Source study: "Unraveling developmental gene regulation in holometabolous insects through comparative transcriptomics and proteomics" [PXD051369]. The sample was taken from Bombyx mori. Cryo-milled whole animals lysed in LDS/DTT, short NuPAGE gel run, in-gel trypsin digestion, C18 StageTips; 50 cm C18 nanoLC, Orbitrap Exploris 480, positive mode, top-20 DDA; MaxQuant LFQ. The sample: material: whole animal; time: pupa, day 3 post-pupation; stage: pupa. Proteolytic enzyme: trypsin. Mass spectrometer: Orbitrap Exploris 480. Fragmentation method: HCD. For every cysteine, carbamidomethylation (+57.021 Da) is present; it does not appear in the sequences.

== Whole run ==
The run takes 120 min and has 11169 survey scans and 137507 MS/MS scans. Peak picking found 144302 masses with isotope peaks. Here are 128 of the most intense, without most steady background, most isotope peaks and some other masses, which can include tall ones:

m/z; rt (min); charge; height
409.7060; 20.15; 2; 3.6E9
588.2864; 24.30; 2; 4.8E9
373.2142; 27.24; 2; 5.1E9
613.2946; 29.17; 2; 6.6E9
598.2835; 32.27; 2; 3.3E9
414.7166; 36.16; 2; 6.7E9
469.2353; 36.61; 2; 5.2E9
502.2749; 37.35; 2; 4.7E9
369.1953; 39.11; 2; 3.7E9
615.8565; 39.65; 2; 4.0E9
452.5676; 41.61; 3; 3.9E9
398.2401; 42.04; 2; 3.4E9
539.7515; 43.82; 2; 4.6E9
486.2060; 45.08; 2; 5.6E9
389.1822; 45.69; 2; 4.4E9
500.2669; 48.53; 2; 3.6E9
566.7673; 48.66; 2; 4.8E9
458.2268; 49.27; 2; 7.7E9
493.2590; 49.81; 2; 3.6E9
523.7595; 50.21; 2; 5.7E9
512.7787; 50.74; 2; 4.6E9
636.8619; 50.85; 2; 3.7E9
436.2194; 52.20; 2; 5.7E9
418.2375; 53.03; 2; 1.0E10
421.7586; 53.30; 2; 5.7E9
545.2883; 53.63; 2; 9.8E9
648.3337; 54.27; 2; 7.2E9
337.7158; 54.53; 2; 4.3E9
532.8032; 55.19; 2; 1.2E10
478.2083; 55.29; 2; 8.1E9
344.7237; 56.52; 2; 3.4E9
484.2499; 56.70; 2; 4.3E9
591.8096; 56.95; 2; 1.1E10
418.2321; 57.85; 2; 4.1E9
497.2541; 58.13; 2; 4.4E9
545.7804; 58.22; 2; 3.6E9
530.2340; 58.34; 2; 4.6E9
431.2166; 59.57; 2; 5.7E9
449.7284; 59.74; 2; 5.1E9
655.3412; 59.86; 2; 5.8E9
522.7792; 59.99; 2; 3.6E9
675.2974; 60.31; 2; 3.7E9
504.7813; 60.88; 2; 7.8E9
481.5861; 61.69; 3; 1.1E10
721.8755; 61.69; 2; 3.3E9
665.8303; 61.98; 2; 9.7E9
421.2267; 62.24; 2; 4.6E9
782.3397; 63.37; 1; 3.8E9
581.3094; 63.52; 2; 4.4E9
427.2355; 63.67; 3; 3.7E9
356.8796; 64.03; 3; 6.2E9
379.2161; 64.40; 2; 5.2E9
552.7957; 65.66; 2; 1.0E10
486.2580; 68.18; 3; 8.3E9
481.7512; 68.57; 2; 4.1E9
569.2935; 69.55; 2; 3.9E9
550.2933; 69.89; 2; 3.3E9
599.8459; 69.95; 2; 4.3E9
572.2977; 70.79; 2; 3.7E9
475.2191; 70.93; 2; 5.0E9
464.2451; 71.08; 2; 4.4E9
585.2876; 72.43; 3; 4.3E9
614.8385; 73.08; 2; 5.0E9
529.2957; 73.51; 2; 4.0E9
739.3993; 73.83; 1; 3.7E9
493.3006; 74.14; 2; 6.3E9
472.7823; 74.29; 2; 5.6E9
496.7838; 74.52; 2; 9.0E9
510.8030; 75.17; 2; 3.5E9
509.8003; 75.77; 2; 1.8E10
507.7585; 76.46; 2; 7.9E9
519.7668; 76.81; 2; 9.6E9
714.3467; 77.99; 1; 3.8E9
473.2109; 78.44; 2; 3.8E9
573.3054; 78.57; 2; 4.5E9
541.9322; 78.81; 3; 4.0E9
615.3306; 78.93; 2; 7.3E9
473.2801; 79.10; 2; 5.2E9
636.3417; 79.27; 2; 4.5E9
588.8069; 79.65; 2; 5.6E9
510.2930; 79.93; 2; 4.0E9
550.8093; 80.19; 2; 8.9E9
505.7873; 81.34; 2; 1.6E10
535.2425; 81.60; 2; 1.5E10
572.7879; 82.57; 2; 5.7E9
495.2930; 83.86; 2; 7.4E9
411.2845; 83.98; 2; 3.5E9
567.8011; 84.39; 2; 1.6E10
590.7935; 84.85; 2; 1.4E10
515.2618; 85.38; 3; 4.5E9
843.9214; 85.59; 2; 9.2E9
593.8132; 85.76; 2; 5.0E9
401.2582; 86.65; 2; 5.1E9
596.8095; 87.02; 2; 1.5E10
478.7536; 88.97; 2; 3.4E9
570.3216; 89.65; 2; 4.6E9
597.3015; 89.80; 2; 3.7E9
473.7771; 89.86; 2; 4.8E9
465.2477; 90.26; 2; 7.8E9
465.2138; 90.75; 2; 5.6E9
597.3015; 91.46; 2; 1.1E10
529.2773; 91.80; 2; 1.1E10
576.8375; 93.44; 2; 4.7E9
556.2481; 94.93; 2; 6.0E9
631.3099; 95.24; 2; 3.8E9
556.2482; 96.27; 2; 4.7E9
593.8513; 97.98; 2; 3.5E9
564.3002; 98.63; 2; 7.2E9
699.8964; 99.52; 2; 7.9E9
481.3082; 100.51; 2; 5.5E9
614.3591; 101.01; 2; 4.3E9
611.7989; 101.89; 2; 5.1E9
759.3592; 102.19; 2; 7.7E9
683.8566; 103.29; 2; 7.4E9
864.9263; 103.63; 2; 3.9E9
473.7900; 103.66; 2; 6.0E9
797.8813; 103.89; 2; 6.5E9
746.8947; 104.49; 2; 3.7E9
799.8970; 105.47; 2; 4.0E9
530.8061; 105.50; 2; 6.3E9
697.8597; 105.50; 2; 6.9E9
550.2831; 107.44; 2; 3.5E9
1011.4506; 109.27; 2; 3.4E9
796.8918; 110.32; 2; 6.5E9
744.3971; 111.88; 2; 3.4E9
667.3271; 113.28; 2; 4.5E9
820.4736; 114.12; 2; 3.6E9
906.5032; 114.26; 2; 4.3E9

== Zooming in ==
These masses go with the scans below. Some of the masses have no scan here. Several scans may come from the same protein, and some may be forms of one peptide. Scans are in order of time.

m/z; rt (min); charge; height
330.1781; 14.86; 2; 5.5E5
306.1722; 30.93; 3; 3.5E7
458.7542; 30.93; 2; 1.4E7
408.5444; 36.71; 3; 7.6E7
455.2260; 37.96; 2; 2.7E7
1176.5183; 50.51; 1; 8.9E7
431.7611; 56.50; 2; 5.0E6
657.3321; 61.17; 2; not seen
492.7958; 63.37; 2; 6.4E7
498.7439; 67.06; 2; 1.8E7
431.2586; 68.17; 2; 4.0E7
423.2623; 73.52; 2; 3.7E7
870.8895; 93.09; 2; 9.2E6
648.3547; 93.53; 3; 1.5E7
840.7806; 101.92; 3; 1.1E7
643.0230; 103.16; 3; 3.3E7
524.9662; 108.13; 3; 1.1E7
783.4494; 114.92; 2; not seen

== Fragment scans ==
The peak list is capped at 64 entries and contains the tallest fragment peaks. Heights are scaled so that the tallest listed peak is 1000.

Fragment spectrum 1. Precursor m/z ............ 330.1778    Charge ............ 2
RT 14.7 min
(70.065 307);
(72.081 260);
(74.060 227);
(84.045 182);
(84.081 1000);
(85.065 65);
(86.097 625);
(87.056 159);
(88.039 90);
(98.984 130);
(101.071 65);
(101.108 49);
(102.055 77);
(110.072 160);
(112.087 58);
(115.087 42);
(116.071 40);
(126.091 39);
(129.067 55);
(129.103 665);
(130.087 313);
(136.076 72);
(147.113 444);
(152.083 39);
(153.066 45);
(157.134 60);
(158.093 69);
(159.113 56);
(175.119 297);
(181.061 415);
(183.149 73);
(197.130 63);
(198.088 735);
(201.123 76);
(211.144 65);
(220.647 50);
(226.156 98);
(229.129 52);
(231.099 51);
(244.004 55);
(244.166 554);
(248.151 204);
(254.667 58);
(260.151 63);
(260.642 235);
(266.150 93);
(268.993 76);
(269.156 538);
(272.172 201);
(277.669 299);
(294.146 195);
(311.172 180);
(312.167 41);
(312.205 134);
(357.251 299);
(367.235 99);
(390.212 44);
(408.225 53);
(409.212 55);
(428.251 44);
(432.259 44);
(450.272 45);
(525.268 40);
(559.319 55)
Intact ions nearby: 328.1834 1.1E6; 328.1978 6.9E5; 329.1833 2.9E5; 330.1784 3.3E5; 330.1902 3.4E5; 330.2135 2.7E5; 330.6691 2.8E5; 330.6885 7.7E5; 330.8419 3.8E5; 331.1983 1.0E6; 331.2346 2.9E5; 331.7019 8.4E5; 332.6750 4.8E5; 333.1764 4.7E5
Possible identities: unidentified

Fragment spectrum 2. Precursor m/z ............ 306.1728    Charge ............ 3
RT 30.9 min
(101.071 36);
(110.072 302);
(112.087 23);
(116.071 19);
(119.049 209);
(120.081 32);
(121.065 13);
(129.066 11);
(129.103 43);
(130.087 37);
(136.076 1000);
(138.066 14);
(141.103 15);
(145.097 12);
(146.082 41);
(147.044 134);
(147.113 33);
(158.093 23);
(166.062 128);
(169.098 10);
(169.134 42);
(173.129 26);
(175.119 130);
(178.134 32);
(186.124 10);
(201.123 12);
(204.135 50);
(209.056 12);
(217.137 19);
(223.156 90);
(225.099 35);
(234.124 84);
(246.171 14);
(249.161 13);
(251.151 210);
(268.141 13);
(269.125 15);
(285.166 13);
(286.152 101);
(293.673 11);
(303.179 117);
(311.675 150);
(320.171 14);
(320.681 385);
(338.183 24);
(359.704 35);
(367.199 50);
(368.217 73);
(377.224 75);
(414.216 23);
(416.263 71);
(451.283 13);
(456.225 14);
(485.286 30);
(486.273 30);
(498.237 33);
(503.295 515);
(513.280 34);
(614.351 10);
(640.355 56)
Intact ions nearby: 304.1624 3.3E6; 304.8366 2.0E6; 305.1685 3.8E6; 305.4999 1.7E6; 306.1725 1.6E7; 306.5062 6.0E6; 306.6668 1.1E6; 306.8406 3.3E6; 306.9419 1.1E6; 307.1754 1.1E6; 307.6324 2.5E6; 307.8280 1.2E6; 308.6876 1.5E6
Possible identities:
1. YLHSLQR (almost certain, 99%)
Annotation: imm. Q at 101.071 | imm. H at 110.072 | imm. R-NH3 at 112.087 | imm. Y at 136.076 | y1-NH3 at 158.093 | internal SL-CO at 173.129 | y1 at 175.119 | internal SL at 201.123 | internal LH-CO at 223.156 | internal HS at 225.099 | a2 at 249.161 | internal LH at 251.151 | y2-H2O at 285.166 | y2-NH3 at 286.152 | y2 at 303.179 | y5-H2O++ at 311.675 | internal LHS-H2O at 320.171 | y5++ at 320.681 | internal LHS at 338.183 | y6-H2O++ at 368.217 | y6++ at 377.224 | b3 at 414.216 | y3 at 416.263 | y4-H2O at 485.286 | y4-NH3 at 486.273 | y4 at 503.295 | y5 at 640.355

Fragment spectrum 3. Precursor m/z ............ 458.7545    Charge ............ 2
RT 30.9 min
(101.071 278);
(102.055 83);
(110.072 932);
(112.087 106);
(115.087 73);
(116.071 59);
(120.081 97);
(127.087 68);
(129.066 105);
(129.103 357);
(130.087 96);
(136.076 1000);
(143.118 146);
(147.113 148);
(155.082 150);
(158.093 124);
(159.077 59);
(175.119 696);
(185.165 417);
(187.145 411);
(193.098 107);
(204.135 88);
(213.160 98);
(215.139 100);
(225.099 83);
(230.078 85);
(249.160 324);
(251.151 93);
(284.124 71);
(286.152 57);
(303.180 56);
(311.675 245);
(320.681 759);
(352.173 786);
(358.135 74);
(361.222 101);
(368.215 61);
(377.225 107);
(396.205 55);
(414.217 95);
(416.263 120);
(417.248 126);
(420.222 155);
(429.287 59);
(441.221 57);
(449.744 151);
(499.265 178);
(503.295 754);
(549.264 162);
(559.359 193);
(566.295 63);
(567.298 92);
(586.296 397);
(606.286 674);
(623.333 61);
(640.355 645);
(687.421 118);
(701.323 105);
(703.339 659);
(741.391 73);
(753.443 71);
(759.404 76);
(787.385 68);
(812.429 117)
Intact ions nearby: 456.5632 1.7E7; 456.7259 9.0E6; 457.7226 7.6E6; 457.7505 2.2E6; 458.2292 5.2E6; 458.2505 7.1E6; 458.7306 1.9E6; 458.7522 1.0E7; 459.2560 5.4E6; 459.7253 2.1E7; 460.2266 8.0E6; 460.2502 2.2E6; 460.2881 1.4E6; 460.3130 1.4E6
Same neutral mass as scan 2, in a different charge state and at about the same time. Shared peaks include that scan's b3, y1, y2, y3, y4, y5, y5++ and y6++.
Possible identities:
1. YLHSLQR (almost certain, 99%)
Annotation: imm. Q at 101.071 | imm. H at 110.072 | imm. R-NH3 at 112.087 | imm. Y at 136.076 | y1-NH3 at 158.093 | y1 at 175.119 | internal HS at 225.099 | a2 at 249.160 | internal LH at 251.151 | y2-NH3 at 286.152 | y2 at 303.180 | y5-H2O++ at 311.675 | y5++ at 320.681 | y6-H2O++ at 368.215 | y6++ at 377.225 | b3-H2O at 396.205 | b3 at 414.217 | y3 at 416.263 | y4 at 503.295 | y5-NH3 at 623.333 | y5 at 640.355 | y6 at 753.443
Further peaks fit a co-eluting peptide: NDQVVVSR [z=2] - b2 at 230.078 | b3 at 358.135 | y3 at 361.222 | y5 at 559.359 | y6 at 687.421

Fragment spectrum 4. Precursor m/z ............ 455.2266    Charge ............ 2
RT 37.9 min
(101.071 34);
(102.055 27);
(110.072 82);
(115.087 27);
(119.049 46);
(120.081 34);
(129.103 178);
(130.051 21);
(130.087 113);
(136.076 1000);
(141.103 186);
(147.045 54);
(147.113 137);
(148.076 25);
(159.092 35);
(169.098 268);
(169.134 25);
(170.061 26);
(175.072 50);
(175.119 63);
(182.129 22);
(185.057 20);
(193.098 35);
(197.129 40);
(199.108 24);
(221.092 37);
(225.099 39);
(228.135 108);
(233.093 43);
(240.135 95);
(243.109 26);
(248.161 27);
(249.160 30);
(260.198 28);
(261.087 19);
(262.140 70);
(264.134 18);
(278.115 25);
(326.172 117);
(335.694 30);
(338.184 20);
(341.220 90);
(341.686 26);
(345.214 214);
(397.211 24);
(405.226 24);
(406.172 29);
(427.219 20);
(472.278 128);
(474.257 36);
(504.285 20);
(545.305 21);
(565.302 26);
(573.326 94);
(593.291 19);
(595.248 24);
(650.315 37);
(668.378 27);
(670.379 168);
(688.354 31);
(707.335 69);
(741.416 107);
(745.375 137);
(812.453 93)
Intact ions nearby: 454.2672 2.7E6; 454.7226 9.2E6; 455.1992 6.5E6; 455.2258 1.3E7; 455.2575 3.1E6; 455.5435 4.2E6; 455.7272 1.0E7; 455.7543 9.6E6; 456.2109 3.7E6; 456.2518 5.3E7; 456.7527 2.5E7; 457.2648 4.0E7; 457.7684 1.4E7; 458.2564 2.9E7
Possible identities:
1. YGDTPLDK selected as M+1 (almost certain, 99%)
Annotation: y1-H2O at 129.103 | y1-NH3 at 130.087 | imm. Y at 136.076 | y1 at 147.113 | a2 at 193.098 | b2 at 221.092 | y2 at 262.140 | internal PLD at 326.172 | internal DTPL at 427.219 | y4 at 472.278 | y5 at 573.326 | y6 at 688.354 | y7 at 745.375

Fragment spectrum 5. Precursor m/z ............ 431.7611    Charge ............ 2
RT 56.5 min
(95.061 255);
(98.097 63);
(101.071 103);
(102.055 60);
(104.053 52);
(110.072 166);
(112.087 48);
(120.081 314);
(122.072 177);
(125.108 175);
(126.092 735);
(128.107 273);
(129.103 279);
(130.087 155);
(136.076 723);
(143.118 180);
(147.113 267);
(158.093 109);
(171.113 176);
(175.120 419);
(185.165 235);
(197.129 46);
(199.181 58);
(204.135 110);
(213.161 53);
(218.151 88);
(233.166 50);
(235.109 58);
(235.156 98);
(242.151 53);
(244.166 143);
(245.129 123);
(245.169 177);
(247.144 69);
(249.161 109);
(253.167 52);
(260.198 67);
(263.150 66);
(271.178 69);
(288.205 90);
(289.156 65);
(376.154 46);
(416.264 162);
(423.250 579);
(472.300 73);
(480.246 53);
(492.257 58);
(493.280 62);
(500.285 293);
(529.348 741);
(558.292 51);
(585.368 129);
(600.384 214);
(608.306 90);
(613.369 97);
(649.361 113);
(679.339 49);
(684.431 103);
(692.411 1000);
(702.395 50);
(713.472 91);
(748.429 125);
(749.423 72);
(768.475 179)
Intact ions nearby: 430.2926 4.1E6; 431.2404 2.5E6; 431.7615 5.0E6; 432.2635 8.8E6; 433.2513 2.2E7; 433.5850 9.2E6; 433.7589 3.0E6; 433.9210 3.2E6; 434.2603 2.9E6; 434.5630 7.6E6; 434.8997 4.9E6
Possible identities:
1. IVEM[+15.9949]LIK selected as M+1 (more likely than not, 65%)
2. other (less likely, 35%)
Annotation: imm. E at 102.055 | imm. M at 104.053 | y1-H2O at 129.103 | y1-NH3 at 130.087 | y1 at 147.113 | a2 at 185.165 | b2 at 213.161 | y2 at 260.198 | y5 at 649.361 | y6-CH4SO at 684.431 | y6 at 748.429

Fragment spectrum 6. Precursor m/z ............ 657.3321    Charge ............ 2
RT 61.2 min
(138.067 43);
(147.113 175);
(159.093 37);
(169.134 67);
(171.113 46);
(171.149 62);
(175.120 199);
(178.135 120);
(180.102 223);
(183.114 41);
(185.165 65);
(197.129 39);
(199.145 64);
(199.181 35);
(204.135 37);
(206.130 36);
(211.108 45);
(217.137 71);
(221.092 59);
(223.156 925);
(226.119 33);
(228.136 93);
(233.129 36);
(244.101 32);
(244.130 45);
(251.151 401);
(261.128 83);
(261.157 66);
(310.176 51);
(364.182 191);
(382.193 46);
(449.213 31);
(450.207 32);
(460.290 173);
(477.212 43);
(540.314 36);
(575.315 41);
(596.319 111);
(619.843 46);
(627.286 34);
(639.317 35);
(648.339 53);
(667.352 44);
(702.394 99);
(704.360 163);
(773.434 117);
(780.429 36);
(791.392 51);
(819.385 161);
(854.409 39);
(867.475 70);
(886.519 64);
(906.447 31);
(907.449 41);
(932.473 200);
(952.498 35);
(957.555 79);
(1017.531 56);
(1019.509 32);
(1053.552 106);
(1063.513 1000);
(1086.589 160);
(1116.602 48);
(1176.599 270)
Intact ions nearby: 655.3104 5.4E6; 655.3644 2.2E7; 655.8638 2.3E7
Possible identities:
1. HIMIDEDLTAR (almost certain, 99%)
Annotation: y1 at 175.120 | a2 at 223.156 | b2 at 251.151 | b3-H2O at 364.182 | b3 at 382.193 | y4 at 460.290 | y5 at 575.315 | y6 at 704.360 | y7 at 819.385 | y8 at 932.473 | y9 at 1063.513 | y10 at 1176.599

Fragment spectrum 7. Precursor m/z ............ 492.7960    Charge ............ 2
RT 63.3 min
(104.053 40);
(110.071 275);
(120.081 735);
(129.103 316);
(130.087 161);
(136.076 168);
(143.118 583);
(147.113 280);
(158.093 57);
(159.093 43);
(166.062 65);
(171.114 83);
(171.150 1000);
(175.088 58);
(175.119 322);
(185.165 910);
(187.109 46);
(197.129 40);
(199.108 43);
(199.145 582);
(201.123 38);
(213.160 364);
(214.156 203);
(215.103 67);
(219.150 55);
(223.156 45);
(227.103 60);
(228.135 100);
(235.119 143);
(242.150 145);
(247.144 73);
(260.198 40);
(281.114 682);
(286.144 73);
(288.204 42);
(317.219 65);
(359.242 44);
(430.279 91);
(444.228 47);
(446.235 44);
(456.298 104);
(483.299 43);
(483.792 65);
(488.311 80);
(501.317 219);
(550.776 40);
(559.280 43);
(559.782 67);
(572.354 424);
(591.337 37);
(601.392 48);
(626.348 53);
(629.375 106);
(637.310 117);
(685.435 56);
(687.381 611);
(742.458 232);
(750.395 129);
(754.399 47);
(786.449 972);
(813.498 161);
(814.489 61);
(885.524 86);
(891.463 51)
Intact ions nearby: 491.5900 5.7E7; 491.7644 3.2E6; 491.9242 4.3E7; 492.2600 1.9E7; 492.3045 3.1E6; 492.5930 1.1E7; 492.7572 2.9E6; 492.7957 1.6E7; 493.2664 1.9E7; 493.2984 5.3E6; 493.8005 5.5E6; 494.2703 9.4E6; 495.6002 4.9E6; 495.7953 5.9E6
Possible identities:
1. VVVDAAAALR (almost certain, 99%)
Annotation: y1-NH3 at 158.093 | a2 at 171.150 | y1 at 175.119 | b2 at 199.145 | y2 at 288.204 | y3 at 359.242 | y4 at 430.279 | prec-H2O++ at 483.792 | y5 at 501.317 | y6 at 572.354 | b7 at 626.348 | y7 at 687.381 | y8 at 786.449 | y9 at 885.524

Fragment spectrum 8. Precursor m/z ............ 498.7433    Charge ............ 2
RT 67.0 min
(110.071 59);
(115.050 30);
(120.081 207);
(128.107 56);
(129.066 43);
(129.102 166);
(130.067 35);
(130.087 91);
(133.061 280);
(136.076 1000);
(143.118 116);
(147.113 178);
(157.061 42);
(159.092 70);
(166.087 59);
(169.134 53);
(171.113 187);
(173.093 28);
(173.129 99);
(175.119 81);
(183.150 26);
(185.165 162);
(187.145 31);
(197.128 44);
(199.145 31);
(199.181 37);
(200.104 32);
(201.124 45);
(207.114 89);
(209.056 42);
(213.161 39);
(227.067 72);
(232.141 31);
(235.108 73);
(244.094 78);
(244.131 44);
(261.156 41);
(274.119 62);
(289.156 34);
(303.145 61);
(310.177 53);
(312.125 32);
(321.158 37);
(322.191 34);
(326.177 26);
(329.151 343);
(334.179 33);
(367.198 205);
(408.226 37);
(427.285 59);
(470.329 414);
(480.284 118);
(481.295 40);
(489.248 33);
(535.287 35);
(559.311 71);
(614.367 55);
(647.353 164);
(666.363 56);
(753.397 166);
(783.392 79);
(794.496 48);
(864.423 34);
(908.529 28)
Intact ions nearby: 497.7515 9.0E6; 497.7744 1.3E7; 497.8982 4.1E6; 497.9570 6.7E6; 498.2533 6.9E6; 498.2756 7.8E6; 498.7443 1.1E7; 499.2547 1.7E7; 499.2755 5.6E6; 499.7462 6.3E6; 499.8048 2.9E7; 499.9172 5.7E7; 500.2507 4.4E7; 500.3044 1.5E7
Possible identities:
1. DQSWLGYK (almost certain, 99%)
Annotation: y1-H2O at 129.102 | y1-NH3 at 130.087 | imm. Y at 136.076 | y1 at 147.113 | imm. W at 159.092 | b2-NH3 at 227.067 | b2 at 244.094 | y2 at 310.177 | internal LGY at 334.179 | y3 at 367.198 | y4 at 480.284 | y5 at 666.363 | y6 at 753.397 | y7-NH3 at 864.423

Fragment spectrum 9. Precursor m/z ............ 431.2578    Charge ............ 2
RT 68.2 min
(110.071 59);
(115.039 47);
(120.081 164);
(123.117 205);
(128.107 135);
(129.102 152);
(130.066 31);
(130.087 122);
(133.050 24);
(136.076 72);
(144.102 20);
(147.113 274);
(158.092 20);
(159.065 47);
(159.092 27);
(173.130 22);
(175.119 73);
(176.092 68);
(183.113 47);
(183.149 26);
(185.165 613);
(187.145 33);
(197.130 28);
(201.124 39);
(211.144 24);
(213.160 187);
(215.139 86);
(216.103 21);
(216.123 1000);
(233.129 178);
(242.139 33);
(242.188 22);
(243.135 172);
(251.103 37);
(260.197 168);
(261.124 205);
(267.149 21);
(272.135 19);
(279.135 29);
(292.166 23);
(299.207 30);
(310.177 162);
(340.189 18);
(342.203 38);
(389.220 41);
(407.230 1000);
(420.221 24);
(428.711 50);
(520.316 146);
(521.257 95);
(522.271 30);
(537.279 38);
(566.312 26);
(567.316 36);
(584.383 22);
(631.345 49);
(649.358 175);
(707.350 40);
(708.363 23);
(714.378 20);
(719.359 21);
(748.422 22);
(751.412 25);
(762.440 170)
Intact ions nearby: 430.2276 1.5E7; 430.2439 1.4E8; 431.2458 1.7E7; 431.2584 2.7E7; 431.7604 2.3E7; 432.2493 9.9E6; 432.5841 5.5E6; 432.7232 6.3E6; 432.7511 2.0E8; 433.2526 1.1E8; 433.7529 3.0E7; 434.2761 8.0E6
Possible identities:
1. IVEM[+15.9949]LIK (highly likely, 90%)
Annotation: y1-H2O at 129.102 | y1-NH3 at 130.087 | y1 at 147.113 | a2 at 185.165 | b2 at 213.160 | y2-H2O at 242.188 | y2 at 260.197 | b3 at 342.203 | y4 at 520.316 | y5-H2O at 631.345 | y5 at 649.358 | y6 at 748.422

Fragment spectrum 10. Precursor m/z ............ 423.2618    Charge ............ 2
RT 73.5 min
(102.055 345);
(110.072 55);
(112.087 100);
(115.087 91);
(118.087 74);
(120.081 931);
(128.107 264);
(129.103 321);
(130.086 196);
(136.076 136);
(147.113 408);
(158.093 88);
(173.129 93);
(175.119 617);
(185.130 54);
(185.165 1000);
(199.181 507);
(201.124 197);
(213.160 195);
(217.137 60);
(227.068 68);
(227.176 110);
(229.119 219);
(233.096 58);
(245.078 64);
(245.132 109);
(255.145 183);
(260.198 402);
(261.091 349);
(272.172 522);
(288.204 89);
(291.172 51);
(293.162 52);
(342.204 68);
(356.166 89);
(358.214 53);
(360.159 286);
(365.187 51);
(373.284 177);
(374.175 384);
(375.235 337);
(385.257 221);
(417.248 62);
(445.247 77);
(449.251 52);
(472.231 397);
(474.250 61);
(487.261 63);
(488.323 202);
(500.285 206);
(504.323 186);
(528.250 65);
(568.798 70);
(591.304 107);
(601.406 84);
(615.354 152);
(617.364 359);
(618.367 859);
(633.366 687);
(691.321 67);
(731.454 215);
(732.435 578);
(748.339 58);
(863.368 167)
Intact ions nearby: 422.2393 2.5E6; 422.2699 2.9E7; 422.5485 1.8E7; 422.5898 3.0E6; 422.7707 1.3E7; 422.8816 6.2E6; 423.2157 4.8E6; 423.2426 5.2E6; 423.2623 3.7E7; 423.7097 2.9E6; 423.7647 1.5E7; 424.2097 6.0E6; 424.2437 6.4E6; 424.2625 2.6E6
Compared with scan 9, this peptide measures about 15.99 Da lighter. The peaks in common include scan 9's b2, b3, y1 and y2. Moved by the same mass: scan 9's y4 to 504.323, y5 to 633.366, y6 to 732.435.
Possible identities:
1. IVEMLIK (almost certain, 99%)
Annotation: imm. E at 102.055 | y1-H2O at 129.103 | y1-NH3 at 130.086 | y1 at 147.113 | a2 at 185.165 | b2 at 213.160 | y2 at 260.198 | b3 at 342.204 | internal EML-H2O at 356.166 | internal VEM at 360.159 | y3 at 373.284 | internal EML at 374.175 | internal EMLI at 487.261 | y4 at 504.323 | y5-H2O at 615.354 | y5 at 633.366 | y6 at 732.435

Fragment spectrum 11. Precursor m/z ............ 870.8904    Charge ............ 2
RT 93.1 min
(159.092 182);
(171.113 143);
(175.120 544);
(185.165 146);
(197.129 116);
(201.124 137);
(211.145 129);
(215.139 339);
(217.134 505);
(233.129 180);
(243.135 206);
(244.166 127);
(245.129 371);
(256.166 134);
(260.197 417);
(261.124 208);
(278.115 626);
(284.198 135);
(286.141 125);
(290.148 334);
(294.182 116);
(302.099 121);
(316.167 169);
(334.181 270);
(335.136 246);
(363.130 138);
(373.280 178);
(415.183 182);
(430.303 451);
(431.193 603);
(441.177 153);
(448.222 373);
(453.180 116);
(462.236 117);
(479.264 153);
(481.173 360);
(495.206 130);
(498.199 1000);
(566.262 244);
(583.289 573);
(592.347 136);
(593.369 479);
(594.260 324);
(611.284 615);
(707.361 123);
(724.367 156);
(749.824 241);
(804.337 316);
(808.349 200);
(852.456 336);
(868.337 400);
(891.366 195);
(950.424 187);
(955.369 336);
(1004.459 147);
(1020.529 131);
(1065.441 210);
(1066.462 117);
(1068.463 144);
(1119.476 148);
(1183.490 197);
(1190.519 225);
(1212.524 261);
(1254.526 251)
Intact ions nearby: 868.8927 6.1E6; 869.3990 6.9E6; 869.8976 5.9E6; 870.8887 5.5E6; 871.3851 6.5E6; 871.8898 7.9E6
Possible identities:
1. EIPFADLSPM[+15.9949]ECGMK (highly likely, 85%)
2. other (less likely, 15%)
Annotation: a2 at 215.139 | b2 at 243.135 | y2-NH3 at 261.124 | y4 at 495.206 | y13++ at 749.824 | y7-CH4SO at 804.337 | y7 at 868.337 | y8-CH4SO at 891.366 | y8 at 955.369 | y9-CH4SO at 1004.459 | y9 at 1068.463 | y10-CH4SO at 1119.476 | y10 at 1183.490 | y11-CH4SO at 1190.519 | y11 at 1254.526

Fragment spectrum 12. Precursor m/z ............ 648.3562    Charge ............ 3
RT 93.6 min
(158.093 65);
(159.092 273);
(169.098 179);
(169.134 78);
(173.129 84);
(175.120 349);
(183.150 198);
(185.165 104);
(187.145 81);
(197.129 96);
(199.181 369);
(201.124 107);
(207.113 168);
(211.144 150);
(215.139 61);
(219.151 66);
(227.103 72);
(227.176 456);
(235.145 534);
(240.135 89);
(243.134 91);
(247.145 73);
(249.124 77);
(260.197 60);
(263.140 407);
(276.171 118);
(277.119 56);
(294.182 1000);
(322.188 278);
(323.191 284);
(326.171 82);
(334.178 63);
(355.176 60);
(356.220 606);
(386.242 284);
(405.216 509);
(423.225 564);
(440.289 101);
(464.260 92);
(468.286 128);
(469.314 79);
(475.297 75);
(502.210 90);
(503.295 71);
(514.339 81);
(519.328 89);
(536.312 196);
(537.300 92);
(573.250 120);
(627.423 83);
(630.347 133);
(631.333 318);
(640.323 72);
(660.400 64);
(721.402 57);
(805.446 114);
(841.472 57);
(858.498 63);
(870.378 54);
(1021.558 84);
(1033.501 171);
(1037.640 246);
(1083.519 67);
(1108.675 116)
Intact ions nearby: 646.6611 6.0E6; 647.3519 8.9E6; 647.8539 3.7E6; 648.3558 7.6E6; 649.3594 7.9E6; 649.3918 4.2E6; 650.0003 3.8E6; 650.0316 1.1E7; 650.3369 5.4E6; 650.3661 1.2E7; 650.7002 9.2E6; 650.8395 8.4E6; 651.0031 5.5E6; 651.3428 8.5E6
Possible identities:
1. VYAPAWM[+15.9949]APEALLKPAAK (highly likely, 90%)
Annotation: imm. W at 159.092 | y2-NH3 at 201.124 | a2 at 235.145 | internal APA at 240.135 | b2 at 263.140 | b3 at 334.178 | internal PAW at 355.176 | y4 at 386.242 | y5 at 514.339 | y10++ at 519.328 | y15+++ at 537.300 | internal PAWM[+15.9949]A at 573.250 | y6 at 627.423 | y13++ at 721.402 | y15++ at 805.446 | y10 at 1037.640 | y11 at 1108.675

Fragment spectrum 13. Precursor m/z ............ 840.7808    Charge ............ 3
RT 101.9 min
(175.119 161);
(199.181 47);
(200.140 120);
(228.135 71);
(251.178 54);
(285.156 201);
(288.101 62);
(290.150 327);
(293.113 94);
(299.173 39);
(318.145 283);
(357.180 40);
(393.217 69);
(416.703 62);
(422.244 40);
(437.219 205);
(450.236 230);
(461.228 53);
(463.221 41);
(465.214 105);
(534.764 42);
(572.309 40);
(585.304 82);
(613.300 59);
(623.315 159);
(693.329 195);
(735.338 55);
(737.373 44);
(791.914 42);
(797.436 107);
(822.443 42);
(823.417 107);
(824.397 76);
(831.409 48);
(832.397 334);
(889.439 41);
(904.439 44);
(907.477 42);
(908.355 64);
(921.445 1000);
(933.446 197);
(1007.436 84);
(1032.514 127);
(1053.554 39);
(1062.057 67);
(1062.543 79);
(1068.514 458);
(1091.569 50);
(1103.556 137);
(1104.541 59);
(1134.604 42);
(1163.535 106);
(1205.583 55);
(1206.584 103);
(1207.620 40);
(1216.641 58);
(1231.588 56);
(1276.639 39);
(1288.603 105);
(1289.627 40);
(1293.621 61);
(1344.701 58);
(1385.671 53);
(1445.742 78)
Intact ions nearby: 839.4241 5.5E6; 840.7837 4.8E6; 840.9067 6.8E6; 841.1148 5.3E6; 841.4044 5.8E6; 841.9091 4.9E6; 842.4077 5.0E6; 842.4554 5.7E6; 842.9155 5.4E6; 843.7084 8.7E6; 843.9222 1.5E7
Possible identities:
1. GININELALHTQIAVTPSGETWR (almost certain, 99%)
Annotation: y1 at 175.119 | b3 at 285.156 | internal INE at 357.180 | y7++ at 416.703 | b6-H2O at 623.315 | y6 at 735.338 | y14++ at 791.914 | y7 at 832.397 | y8 at 933.446 | y9 at 1032.514 | y19-NH3++ at 1053.554 | y19++ at 1062.057 | y10 at 1103.556 | y11 at 1216.641 | y12 at 1344.701 | y13 at 1445.742

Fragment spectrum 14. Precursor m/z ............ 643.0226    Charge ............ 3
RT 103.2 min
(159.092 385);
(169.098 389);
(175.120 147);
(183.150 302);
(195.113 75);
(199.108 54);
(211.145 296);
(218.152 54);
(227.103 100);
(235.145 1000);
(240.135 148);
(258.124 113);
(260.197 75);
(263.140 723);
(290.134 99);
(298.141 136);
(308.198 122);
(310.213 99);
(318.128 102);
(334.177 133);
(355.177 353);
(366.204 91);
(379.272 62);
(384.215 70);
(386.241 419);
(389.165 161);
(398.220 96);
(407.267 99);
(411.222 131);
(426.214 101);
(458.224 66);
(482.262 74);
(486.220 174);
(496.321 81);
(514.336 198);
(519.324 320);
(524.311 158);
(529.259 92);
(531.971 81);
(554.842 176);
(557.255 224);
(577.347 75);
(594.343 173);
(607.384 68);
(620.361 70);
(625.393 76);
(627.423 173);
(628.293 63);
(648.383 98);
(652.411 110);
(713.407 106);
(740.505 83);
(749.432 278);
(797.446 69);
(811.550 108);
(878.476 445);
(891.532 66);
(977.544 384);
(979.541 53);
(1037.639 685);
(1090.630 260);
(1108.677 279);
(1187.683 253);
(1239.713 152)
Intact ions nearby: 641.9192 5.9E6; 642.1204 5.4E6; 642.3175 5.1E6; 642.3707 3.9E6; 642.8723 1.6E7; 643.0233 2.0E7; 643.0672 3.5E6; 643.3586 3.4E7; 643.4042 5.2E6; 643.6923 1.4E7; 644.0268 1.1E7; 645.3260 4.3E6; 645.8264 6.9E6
Compared with scan 12, the neutral mass is about 16.00 Da lighter. The peaks in common include scan 12's b2, b3, y4, y5, y6, y10, y10++ and y11. Shifted by that mass, divided by the ion's charge: scan 12's y13++ to 713.407, y15++ to 797.446, y15+++ to 531.971.
Possible identities:
1. VYAPAWMAPEALLKPAAK (almost certain, 99%)
Annotation: imm. W at 159.092 | internal AP at 169.098 | internal PE-CO at 199.108 | y2 at 218.152 | internal PE at 227.103 | a2 at 235.145 | internal APA at 240.135 | internal AW at 258.124 | b2 at 263.140 | internal WM-CO at 290.134 | internal APE at 298.141 | internal WM at 318.128 | b3 at 334.177 | internal PAW at 355.177 | y4 at 386.241 | internal AWM at 389.165 | internal PEAL at 411.222 | internal APAW at 426.214 | internal PAWM at 486.220 | y5 at 514.336 | y10++ at 519.324 | internal PEALL at 524.311 | y15+++ at 531.971 | y11++ at 554.842 | internal PAWMA at 557.255 | y12++ at 620.361 | y6 at 627.423 | y13++ at 713.407 | y7 at 740.505 | y15++ at 797.446 | y8 at 811.550 | y10 at 1037.639 | y11 at 1108.677 | y12 at 1239.713

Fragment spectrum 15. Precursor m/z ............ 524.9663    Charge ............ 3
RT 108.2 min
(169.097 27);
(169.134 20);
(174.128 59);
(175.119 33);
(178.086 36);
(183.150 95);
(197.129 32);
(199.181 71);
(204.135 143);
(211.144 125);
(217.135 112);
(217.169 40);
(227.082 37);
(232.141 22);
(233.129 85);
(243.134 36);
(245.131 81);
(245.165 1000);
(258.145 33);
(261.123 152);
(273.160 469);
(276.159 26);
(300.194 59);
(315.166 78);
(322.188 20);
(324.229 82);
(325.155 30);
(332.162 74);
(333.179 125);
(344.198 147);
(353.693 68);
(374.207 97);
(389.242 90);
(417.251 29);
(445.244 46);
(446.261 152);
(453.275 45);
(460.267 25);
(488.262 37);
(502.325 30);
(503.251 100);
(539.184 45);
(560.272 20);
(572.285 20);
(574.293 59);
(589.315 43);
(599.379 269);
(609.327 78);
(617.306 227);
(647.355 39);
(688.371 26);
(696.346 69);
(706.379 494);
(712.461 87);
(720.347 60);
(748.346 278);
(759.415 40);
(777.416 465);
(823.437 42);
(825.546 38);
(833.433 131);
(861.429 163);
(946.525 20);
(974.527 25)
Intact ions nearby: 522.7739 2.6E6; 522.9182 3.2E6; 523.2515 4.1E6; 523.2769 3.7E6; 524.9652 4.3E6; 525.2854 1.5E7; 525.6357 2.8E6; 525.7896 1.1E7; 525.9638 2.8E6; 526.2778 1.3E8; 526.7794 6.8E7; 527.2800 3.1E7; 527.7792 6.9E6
Possible identities:
1. RPSFEMILPILEK (almost certain, 99%)
Annotation: y2-H2O at 258.145 | y2 at 276.159 | y5++ at 300.194 | y3 at 389.242 | a4 at 460.267 | b4 at 488.262 | y4 at 502.325 | a5 at 589.315 | y5 at 599.379 | b5 at 617.306 | y6 at 712.461 | a6 at 720.347 | b6 at 748.346 | y7 at 825.546 | a7 at 833.433 | b7 at 861.429 | a8 at 946.525 | b8 at 974.527

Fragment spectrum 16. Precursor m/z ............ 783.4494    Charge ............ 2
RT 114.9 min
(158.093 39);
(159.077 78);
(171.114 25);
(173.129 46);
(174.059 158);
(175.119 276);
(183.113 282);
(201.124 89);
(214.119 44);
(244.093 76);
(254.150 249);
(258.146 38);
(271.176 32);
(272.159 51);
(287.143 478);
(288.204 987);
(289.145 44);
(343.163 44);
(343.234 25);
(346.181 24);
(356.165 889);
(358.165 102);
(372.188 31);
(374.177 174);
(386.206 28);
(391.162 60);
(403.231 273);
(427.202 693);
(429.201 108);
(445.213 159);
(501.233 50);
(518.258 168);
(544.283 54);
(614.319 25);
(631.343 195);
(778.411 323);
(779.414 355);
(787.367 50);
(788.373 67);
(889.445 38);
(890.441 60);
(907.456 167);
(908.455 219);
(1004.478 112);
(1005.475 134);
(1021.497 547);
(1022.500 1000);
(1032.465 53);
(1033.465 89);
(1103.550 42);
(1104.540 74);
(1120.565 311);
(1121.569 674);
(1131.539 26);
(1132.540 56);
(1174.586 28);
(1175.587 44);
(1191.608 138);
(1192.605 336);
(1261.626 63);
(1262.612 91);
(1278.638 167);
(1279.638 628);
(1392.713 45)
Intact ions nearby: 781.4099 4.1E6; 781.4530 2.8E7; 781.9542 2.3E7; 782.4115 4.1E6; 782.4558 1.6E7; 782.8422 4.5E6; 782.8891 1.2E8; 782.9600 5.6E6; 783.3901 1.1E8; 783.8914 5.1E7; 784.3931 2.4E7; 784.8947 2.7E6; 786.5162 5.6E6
Possible identities: no confident match

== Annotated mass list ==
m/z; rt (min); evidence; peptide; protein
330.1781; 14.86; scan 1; not assigned; -
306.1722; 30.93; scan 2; YLHSLQR; Protein kinase domain-containing protein (A0A8R2ALT0)
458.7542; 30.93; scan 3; YLHSLQR; Protein kinase domain-containing protein (A0A8R2ALT0)
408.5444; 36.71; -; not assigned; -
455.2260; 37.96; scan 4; YGDTPLDK selected as M+1; Protein kinase domain-containing protein (A0A8R2ALT0)
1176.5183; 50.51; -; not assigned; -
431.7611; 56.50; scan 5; IVEM[+15.9949]LIK selected as M+1 (uncertain); Protein kinase domain-containing protein (A0A8R2ALT0), if the peptide is right
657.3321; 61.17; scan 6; HIMIDEDLTAR; Protein kinase domain-containing protein (A0A8R2ALT0)
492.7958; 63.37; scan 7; VVVDAAAALR; Protein kinase domain-containing protein (A0A8R2ALT0)
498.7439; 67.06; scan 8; DQSWLGYK; Protein kinase domain-containing protein (A0A8R2ALT0)
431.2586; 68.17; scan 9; IVEM[+15.9949]LIK; Protein kinase domain-containing protein (A0A8R2ALT0)
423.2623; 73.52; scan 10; IVEMLIK; Protein kinase domain-containing protein (A0A8R2ALT0)
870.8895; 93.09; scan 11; EIPFADLSPM[+15.9949]ECGMK; Protein kinase domain-containing protein (A0A8R2ALT0)
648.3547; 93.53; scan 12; VYAPAWM[+15.9949]APEALLKPAAK; Protein kinase domain-containing protein (A0A8R2ALT0)
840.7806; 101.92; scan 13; GININELALHTQIAVTPSGETWR; Protein kinase domain-containing protein (A0A8R2ALT0)
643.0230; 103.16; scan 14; VYAPAWMAPEALLKPAAK; Protein kinase domain-containing protein (A0A8R2ALT0)
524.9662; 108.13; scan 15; RPSFEMILPILEK; Protein kinase domain-containing protein (A0A8R2ALT0)
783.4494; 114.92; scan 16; not assigned; -

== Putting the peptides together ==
- Scans 2, 3, 4, 6, 7, 8, 9, 10, 11, 12, 13, 14 and 15: 10 peptides of Protein kinase domain-containing protein (101744627, A0A8R2ALT0). These scans cover residues 49-55, 132-139, 166-173, 186-208, 286-295, 306-312, 325-335, 351-368, 390-404 and 437-449 of its 452 residues. Scan 5 may belong here too.